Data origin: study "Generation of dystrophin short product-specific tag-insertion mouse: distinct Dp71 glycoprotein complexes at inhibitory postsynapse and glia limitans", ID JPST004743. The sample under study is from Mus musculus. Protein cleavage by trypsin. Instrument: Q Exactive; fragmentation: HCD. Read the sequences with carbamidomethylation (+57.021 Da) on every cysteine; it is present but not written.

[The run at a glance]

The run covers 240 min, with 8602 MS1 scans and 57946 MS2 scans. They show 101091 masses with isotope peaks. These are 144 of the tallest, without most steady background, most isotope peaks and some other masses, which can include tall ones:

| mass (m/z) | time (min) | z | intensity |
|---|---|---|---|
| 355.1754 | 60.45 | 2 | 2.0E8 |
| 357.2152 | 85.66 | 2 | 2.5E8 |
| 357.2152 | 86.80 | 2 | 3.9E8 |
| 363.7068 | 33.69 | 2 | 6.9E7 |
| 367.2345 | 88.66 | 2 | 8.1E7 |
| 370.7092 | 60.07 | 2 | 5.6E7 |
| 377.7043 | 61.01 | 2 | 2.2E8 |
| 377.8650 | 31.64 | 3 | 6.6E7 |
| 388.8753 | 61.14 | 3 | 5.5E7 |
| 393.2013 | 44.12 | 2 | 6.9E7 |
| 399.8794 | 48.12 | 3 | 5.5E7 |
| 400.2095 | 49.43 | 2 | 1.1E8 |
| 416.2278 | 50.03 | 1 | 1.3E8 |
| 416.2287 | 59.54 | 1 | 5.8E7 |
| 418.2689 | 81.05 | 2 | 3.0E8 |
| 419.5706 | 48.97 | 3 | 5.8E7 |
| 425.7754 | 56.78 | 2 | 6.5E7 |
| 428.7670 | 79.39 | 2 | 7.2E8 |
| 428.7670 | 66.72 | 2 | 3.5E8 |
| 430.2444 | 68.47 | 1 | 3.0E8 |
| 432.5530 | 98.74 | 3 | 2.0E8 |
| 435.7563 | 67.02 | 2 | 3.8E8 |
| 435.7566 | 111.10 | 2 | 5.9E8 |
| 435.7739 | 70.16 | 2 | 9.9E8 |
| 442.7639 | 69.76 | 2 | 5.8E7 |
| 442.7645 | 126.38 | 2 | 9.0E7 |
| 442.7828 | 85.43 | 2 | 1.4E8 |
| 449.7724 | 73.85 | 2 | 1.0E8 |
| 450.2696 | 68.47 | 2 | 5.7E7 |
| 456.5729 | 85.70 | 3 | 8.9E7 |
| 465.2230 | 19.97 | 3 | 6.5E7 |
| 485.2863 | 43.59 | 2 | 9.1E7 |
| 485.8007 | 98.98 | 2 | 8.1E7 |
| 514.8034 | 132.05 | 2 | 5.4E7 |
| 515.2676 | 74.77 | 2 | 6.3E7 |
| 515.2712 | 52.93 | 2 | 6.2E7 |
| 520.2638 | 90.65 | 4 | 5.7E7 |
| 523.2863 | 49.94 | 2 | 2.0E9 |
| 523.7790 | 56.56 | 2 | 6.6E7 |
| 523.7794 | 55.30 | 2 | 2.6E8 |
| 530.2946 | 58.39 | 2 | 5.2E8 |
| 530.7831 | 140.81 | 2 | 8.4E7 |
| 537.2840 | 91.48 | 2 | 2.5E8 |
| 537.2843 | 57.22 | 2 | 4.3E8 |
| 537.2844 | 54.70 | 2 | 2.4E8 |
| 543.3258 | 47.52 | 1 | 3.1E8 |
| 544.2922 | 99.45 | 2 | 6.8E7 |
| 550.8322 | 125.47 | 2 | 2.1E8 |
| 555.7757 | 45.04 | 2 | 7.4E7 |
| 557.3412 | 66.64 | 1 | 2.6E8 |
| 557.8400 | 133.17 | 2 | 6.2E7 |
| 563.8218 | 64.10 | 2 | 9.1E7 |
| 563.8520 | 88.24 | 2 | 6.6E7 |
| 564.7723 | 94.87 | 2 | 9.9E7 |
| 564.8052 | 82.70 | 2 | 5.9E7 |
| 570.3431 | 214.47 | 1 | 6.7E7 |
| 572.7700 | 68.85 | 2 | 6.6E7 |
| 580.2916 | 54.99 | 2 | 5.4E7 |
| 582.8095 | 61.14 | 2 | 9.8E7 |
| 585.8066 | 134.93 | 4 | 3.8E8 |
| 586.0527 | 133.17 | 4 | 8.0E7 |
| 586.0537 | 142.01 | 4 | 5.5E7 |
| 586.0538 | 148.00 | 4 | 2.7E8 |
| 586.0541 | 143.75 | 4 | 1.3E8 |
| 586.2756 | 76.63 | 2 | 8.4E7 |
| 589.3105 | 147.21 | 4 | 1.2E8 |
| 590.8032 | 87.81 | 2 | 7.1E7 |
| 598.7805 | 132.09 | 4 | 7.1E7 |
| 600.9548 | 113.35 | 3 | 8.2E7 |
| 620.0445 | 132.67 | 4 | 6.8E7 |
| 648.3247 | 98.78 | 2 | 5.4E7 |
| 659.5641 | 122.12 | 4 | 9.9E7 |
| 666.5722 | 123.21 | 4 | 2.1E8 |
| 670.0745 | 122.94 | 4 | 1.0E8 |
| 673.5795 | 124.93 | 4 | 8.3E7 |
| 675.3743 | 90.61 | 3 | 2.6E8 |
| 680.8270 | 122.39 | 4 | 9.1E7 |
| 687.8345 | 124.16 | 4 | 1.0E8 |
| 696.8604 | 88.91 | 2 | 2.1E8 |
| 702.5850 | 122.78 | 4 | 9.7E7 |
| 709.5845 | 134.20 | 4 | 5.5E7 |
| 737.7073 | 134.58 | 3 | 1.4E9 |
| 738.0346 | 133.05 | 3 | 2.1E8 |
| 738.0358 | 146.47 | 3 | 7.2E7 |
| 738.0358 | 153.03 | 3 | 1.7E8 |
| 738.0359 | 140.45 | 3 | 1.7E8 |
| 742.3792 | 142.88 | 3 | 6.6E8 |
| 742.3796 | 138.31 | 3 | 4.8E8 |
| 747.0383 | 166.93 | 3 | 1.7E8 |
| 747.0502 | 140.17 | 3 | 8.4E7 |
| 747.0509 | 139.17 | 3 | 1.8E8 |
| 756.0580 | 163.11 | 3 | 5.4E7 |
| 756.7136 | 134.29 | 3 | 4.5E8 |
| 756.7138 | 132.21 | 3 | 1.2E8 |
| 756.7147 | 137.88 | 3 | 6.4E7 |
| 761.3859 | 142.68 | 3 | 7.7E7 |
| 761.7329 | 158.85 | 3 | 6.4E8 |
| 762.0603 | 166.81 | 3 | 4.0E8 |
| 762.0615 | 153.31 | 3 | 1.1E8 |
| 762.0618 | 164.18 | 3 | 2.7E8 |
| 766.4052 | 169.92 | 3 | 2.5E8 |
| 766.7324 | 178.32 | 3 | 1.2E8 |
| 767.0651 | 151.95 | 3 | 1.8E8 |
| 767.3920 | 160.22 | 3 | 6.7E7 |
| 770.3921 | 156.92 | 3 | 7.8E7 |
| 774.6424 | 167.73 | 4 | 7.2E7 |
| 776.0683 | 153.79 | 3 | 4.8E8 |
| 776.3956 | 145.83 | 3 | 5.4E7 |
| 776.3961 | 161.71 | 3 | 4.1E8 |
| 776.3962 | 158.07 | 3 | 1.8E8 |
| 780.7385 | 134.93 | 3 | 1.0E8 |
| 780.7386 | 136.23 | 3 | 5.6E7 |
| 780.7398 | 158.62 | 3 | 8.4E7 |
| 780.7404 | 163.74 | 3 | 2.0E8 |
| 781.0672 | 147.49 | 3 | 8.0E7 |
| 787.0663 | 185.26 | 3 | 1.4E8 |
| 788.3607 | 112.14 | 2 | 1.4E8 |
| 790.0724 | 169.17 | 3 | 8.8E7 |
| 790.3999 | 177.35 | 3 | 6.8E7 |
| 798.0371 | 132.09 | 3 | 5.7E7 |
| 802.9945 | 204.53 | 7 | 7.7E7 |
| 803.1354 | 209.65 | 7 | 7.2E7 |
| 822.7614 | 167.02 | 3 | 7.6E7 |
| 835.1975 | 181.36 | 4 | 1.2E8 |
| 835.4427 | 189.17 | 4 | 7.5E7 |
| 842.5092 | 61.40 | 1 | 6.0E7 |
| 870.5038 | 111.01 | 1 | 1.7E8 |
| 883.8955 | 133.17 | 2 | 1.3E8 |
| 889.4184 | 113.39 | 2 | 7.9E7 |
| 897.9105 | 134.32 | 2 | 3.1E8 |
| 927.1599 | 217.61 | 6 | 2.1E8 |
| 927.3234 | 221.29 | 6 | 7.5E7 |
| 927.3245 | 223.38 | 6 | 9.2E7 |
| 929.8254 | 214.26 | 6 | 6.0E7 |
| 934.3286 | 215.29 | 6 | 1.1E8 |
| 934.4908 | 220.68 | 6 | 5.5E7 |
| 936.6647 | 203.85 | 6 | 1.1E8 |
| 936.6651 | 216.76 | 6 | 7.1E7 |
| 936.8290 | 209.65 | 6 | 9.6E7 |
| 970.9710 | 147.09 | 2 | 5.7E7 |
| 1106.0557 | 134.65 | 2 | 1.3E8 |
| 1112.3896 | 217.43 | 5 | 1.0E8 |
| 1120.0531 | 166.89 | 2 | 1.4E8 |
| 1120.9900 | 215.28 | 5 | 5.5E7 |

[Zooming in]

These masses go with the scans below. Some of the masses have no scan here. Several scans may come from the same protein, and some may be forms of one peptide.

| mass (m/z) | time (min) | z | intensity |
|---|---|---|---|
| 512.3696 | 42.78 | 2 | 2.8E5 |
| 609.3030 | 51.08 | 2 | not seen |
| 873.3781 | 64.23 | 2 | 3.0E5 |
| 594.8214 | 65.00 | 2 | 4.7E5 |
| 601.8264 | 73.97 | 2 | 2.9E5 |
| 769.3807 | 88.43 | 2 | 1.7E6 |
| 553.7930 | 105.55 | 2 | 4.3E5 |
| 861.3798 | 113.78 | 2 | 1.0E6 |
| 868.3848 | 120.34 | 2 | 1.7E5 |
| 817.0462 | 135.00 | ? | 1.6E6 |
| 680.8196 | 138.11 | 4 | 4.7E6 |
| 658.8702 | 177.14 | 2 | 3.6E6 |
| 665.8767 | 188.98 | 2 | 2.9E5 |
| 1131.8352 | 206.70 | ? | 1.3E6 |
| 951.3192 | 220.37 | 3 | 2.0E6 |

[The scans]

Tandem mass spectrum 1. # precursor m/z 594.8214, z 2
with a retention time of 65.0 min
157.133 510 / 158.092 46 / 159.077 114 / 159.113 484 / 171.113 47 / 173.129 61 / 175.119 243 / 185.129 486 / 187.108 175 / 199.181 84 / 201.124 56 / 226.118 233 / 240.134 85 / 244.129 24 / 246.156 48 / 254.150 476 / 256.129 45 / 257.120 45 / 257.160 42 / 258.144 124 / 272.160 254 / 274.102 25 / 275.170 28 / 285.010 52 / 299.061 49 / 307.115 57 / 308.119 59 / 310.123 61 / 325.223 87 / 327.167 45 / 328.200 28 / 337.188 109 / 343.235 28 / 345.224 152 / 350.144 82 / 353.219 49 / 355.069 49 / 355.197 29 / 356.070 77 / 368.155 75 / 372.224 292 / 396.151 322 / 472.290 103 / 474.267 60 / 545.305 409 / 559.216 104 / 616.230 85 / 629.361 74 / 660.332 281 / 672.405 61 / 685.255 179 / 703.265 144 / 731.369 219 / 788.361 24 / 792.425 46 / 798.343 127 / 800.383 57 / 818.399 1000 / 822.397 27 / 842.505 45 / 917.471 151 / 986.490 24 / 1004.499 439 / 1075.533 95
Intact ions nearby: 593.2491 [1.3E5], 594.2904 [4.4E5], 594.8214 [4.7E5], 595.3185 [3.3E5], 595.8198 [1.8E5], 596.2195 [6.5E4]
Peptide matches: {"LASVSADAEVAR": 0.90}
Source protein: Microtubule-associated protein 2 (Map2, P20357)
Identified fragments: y1 at 175.119, y2 at 246.156, y3 at 345.224, y4 at 474.267, y5 at 545.305, y6 at 660.332, y7 at 731.369, y8 at 818.399, y9 at 917.471, y10 at 1004.499, y11 at 1075.533, b2 at 185.129, b3 at 272.160, y1-NH3 at 158.092, y3-NH3 at 328.200, y8-H2O at 800.383, y10-H2O at 986.490, b3-H2O at 254.150, b4-H2O at 353.219, a2 at 157.133, int. AS at 159.077, int. SV-CO at 159.113, int. VA at 171.113, int. SV at 187.108, int. ASV-H2O at 240.134, int. ASV at 258.144, int. SAD at 274.102

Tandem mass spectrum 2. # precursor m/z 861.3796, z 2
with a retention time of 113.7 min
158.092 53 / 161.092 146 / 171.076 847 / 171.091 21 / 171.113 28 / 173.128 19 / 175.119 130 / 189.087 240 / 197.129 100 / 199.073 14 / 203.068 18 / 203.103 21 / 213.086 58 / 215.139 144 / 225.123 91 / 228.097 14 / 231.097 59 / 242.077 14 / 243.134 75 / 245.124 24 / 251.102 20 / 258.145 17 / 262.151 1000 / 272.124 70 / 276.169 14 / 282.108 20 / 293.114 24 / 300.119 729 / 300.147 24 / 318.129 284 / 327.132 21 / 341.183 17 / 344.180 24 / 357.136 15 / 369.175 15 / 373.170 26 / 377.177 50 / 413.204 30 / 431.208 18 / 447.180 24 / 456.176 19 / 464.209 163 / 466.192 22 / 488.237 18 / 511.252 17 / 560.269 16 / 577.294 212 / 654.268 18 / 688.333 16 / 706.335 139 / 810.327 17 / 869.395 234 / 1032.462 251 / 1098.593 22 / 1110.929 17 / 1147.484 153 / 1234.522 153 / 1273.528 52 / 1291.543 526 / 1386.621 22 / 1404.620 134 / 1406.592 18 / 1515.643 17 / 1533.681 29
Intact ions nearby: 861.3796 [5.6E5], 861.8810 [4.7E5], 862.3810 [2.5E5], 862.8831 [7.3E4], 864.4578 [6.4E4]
Peptide matches: {"STELGSDYYELSDSR": 0.99}
Source protein: Microtubule-associated protein 2 (Map2, P20357)
Identified fragments: y1 at 175.119, y2 at 262.151, y3 at 377.177, y4 at 464.209, y5 at 577.294, y6 at 706.335, y7 at 869.395, y8 at 1032.462, y9 at 1147.484, y10 at 1234.522, y11 at 1291.543, y12 at 1404.620, y13 at 1533.681, b2 at 189.087, b3 at 318.129, b5 at 488.237, y1-NH3 at 158.092, y2-NH3 at 245.124, y4-NH3 at 447.180, y5-NH3 at 560.269, y11-H2O at 1273.528, y12-H2O at 1386.621, b2-H2O at 171.076, b3-H2O at 300.119, b4-H2O at 413.204, a2 at 161.092, int. LG at 171.113, int. SD at 203.068, int. TE-CO at 203.103, int. TE-H2O at 213.086, int. EL-CO at 215.139, int. EL-H2O at 225.123, int. TE at 231.097, int. EL at 243.134, int. LGS at 258.145, int. YE at 293.114, int. YY at 327.132, int. TEL at 344.180, int. LGSD at 373.170, int. YYE at 456.176

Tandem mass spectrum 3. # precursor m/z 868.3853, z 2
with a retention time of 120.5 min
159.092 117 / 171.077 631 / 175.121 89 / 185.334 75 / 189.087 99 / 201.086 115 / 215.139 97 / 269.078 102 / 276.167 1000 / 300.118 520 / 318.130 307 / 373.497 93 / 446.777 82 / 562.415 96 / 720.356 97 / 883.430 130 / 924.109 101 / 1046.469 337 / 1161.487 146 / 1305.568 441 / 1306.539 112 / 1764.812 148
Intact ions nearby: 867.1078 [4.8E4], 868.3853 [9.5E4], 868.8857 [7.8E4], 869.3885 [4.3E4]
Against scan 2, this peptide measures about 14.01 Da heavier. Recurring here: scan 2's b2 and b3. Shifted by that mass: scan 2's y2 to 276.167, y6 to 720.356, y8 to 1046.469, y9 to 1161.487, y11 to 1305.568.
Peptide matches: {"STELGSDYYELSDSR[Methyl]": 0.75}
Source protein: Microtubule-associated protein 2 (Map2, P20357), if the peptide is right
Identified fragments: y2 at 276.167, y6 at 720.356, y7 at 883.430, y8 at 1046.469, y9 at 1161.487, y11 at 1305.568, b2 at 189.087, b3 at 318.130, b2-H2O at 171.077, b3-H2O at 300.118

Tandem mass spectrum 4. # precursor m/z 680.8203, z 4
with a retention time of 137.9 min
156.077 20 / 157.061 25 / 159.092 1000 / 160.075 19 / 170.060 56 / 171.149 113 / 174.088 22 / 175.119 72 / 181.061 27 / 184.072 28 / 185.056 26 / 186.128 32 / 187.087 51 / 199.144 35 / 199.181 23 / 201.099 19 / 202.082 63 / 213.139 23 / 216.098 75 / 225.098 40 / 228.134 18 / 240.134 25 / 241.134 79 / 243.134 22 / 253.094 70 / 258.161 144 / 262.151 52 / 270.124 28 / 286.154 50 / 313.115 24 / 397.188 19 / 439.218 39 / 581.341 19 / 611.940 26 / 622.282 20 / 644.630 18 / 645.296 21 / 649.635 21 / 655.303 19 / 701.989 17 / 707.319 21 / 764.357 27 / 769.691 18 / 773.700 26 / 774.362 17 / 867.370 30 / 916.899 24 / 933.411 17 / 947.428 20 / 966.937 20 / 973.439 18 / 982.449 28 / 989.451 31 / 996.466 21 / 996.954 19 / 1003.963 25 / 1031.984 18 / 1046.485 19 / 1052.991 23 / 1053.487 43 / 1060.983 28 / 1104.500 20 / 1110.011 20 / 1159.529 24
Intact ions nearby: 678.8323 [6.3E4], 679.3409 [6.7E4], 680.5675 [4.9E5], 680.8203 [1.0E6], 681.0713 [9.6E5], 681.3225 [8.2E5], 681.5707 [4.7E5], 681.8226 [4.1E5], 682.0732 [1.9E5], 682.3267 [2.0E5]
Peptide matches: {"ASLTEAAAHPHSPEM[Oxidation]KDQGGAGEGLSR": 0.60}
Source protein: Microtubule-associated protein 2 (Map2, P20357), if the peptide is right
Identified fragments: y1 at 175.119, y2 at 262.151, y11 at 1046.485, y15^2 at 774.362, y22^2 at 1110.011

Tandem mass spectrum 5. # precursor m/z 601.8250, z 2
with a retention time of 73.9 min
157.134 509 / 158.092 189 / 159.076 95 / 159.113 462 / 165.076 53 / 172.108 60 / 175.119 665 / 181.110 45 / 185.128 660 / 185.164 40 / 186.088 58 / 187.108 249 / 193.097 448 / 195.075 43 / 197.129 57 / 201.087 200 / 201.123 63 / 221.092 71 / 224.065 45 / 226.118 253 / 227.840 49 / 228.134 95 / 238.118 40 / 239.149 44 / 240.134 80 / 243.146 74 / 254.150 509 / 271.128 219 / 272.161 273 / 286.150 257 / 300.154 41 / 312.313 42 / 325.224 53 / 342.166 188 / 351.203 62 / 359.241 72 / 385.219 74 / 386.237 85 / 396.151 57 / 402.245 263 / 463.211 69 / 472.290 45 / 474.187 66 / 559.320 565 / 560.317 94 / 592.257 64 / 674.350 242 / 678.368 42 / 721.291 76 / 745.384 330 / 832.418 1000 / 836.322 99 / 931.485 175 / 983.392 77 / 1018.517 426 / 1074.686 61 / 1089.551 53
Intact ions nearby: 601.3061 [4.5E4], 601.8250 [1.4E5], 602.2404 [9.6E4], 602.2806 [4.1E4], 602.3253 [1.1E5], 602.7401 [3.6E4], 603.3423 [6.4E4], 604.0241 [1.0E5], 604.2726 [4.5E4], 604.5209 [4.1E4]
Peptide matches: {"LASVSADAEVAR[Methyl]": 0.30, "LASVSADAE[Methyl]VAR": 0.25}
Too few site-determining ions to place the modification firmly.
Source protein: Microtubule-associated protein 2 (Map2, P20357), if the peptide is right
Identified fragments for the leading candidate: y3 at 359.241, y5 at 559.320, y6 at 674.350, y7 at 745.384, y8 at 832.418, y9 at 931.485, y10 at 1018.517, y11 at 1089.551, b2 at 185.128, b3 at 272.161, y1-NH3 at 172.108, y2-NH3 at 243.146, b3-H2O at 254.150, a2 at 157.134, int. AS at 159.076, int. SV-CO at 159.113, int. SV at 187.108, int. AE at 201.087, int. AEV at 300.154

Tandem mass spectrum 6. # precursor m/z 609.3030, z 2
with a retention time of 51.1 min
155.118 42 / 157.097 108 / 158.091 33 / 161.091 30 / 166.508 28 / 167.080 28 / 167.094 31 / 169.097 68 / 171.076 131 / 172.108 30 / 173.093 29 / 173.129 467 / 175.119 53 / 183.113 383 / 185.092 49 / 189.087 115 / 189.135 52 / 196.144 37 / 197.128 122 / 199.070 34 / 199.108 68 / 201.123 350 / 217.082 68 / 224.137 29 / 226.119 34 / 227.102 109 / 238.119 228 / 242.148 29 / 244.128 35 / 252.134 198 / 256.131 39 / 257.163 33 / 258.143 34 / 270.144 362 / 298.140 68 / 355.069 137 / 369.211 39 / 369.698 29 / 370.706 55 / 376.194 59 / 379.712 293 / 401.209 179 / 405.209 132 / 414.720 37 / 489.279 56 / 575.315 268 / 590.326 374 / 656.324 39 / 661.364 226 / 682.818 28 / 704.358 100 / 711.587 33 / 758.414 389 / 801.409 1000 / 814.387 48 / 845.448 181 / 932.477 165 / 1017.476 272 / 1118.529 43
Peptide matches: {"VTSEPEAVSE[Methyl]R": 0.50, "VTSEPEAVSER[Methyl]": 0.40}
Too few site-determining ions to place the modification firmly.
Source protein: Microtubule-associated protein 2 (Map2, P20357)
Identified fragments for the leading candidate: y1 at 175.119, y3 at 405.209, y5 at 575.315, y6 at 704.358, y7 at 801.409, y7^2 at 401.209, y9 at 1017.476, y10 at 1118.529, b2 at 201.123, y1-NH3 at 158.091, b2-H2O at 183.113, b3-H2O at 270.144, a2 at 173.129, int. TS-CO at 161.091, int. TS-H2O at 171.076, int. TS at 189.087, int. SE-H2O at 199.070, int. EP-CO at 199.108, int. SE at 217.082, int. EP at 227.102, int. AVS at 258.143, int. PEA at 298.140

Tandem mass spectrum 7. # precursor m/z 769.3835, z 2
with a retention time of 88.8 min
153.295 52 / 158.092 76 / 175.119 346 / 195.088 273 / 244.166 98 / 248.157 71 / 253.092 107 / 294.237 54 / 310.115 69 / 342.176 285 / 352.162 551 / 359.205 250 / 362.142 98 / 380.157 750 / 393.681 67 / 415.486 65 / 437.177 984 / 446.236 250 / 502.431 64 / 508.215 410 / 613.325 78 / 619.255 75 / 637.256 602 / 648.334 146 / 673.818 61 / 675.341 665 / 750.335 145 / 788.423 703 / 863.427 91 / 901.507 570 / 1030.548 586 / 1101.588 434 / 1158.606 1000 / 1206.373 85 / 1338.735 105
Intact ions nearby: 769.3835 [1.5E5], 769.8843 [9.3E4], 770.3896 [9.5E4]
Peptide matches: {"[Formyl]-VDHGAEIITQSPSR": 0.90}
Source protein: Microtubule-associated protein 2 (Map2, P20357)
Identified fragments: y1 at 175.119, y3 at 359.205, y4 at 446.236, y6 at 675.341, y7 at 788.423, y8 at 901.507, y9 at 1030.548, y10 at 1101.588, y11 at 1158.606, y12^2 at 648.334, b3 at 380.157, b4 at 437.177, b5 at 508.215, b6 at 637.256, b7 at 750.335, b8 at 863.427, y1-NH3 at 158.092, y3-NH3 at 342.176, b3-H2O at 362.142, b13-NH3^2 at 673.818, a3 at 352.162, int. HG at 195.088, int. DH at 253.092, int. DHG at 310.115

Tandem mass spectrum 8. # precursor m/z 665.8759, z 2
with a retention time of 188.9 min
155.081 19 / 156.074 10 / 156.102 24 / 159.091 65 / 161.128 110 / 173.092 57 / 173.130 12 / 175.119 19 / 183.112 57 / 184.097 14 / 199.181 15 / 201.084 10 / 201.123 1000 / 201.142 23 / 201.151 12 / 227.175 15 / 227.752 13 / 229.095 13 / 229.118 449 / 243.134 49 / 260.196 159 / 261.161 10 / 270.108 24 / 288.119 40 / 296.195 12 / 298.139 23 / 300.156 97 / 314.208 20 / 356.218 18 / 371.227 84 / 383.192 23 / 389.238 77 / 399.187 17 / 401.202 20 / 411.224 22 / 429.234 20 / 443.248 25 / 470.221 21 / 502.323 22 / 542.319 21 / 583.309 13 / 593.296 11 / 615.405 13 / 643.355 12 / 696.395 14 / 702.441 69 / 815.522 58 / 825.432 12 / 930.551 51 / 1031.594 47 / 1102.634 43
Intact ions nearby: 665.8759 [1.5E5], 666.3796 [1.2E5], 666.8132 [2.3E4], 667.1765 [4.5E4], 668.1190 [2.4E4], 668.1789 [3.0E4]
Peptide matches: unidentified

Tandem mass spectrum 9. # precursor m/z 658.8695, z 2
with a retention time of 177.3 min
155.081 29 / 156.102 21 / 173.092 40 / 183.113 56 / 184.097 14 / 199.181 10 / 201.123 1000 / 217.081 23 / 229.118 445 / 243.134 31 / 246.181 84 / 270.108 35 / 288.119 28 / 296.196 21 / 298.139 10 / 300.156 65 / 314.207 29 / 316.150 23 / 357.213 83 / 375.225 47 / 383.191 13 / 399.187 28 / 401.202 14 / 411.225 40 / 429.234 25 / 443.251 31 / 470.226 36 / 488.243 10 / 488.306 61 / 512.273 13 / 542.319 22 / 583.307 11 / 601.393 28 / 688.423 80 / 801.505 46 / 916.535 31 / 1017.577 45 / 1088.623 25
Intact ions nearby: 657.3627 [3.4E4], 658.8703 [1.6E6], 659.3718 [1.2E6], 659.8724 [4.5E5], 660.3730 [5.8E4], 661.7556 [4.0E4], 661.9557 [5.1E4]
Peptide matches: {"DLATDLSLIEVK": 0.99}
Source protein: Microtubule-associated protein 2 (Map2, P20357)
Identified fragments: y2 at 246.181, y3 at 375.225, y4 at 488.306, y5 at 601.393, y6 at 688.423, y7 at 801.505, y8 at 916.535, y9 at 1017.577, y10 at 1088.623, b2 at 229.118, b3 at 300.156, b4 at 401.202, y3-H2O at 357.213, b4-H2O at 383.191, a2 at 201.123, int. AT-H2O at 155.081, int. AT at 173.092, int. TD at 217.081, int. IE at 243.134, int. ATD-H2O at 270.108, int. ATD at 288.119, int. LSL-H2O at 296.196, int. DLS-H2O at 298.139, int. LSL at 314.207, int. DLS at 316.150, int. DLSL at 429.234, int. SLIE at 443.251

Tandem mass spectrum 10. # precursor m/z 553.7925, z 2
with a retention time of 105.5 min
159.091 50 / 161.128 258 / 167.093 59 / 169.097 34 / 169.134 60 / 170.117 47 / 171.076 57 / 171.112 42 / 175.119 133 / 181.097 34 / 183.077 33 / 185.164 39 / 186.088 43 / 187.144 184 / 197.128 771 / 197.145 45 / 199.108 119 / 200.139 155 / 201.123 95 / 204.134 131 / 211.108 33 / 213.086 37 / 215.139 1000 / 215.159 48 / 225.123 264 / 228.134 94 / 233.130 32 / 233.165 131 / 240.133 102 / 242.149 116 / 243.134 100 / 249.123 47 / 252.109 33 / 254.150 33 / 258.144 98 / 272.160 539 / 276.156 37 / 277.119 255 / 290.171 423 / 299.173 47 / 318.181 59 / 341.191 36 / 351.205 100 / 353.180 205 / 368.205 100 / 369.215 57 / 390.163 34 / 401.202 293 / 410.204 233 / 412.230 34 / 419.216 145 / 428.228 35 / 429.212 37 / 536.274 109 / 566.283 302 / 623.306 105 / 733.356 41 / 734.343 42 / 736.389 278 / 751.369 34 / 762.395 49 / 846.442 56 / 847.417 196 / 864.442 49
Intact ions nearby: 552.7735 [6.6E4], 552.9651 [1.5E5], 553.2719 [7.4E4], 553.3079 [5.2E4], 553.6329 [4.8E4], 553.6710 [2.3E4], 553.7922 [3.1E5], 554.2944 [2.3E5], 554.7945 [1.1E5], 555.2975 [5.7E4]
Peptide matches: {"EIQGLFEE[Methyl]K": 0.40, "EIQGLFE[Methyl]EK": 0.35, "EIQGLFEEK[Methyl]": 0.15}
Too few site-determining ions to place the modification firmly.
Source protein: Microtubule-associated protein 2 (Map2, P20357)
Identified fragments for the leading candidate: y2 at 290.171, y3 at 419.216, y4 at 566.283, y6 at 736.389, y7 at 864.442, b2 at 243.134, y2-H2O at 272.160, y3-H2O at 401.202, y7-H2O at 846.442, y7-NH3 at 847.417, b2-H2O at 225.123, b3-H2O at 353.180, b4-H2O at 410.204, a2 at 215.139, int. GL at 171.112, int. QG at 186.088, int. IQ at 242.149, int. FE-CO at 249.123, int. FE at 277.119, int. IQG at 299.173, int. GLF at 318.181

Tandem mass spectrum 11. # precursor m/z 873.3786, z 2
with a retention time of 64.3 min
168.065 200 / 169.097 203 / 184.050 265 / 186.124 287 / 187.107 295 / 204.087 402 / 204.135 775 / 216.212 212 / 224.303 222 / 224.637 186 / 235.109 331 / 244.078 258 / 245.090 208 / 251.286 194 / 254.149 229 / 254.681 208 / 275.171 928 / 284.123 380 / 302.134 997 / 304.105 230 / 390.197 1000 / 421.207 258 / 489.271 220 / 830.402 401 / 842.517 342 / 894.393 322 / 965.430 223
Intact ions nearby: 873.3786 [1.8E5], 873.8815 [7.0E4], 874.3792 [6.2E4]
Peptide matches: {"VSDFGQM[Oxidation]ASGM[Oxidation]NVDAGK": 0.99}
Source protein: Microtubule-associated protein 2 (Map2, P20357)
Identified fragments: y2 at 204.135, y3 at 275.171, y4 at 390.197, y5 at 489.271, y9 at 894.393, y10 at 965.430, b2 at 187.107, b3 at 302.134, y2-H2O at 186.124, y9-CH4SO at 830.402, b2-H2O at 169.097, b3-H2O at 284.123

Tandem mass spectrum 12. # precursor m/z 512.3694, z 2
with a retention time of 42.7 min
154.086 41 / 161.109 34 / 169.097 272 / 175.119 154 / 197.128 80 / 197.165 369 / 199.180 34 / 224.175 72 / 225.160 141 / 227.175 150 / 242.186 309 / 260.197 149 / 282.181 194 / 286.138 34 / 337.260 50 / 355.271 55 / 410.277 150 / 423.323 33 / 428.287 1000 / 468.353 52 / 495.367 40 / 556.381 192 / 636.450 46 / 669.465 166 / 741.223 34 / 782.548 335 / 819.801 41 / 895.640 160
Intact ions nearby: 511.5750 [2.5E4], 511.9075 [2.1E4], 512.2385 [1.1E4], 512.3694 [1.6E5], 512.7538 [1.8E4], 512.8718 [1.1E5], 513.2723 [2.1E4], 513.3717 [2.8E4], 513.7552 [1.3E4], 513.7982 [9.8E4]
Peptide matches: {"KLILKPAIK": 0.99}
Source protein: Microtubule-associated protein 2 (Map2, P20357)
Identified fragments: y2 at 260.197, y4 at 428.287, y5 at 556.381, y6 at 669.465, y7 at 782.548, y8 at 895.640, b2 at 242.186, b3 at 355.271, b4 at 468.353, y4-H2O at 410.277, b2-H2O at 224.175, b2-NH3 at 225.160, b3-H2O at 337.260, int. PA at 169.097, int. LI-CO at 199.180, int. LI at 227.175, int. PAI at 282.181

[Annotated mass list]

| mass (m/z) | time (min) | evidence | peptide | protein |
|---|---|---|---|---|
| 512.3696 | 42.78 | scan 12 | KLILKPAIK | Map2 |
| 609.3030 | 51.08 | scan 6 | VTSEPEAVSE[Methyl]R (site uncertain) | Map2 |
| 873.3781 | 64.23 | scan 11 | VSDFGQM[Oxidation]ASGM[Oxidation]NVDAGK | Map2 |
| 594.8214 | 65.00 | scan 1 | LASVSADAEVAR | Map2 |
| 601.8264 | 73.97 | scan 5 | LASVSADAEVAR[Methyl] (only a guess) | Map2, if the peptide is right |
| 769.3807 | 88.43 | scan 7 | [Formyl]-VDHGAEIITQSPSR | Map2 |
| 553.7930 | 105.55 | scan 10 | EIQGLFEE[Methyl]K (site uncertain) | Map2 |
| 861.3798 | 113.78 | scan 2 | STELGSDYYELSDSR | Map2 |
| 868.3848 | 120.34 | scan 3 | STELGSDYYELSDSR[Methyl] (uncertain) | Map2, if the peptide is right |
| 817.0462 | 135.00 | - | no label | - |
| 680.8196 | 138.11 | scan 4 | ASLTEAAAHPHSPEM[Oxidation]KDQGGAGEGLSR (uncertain) | Map2, if the peptide is right |
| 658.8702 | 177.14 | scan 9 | DLATDLSLIEVK | Map2 |
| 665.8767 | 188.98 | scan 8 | no label | - |
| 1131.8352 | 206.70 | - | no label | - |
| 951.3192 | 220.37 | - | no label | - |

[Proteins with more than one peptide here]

- Scans 1, 2, 6, 7, 9, 10, 11 and 12: 8 peptides of Microtubule-associated protein 2 (Map2, P20357). These scans cover residues 518-528, 530-538, 583-597, 821-832, 909-920, 1056-1072, 1489-1497 and 1773-1786 of its 1828 residues. Scans 3, 4 and 5 may belong here too.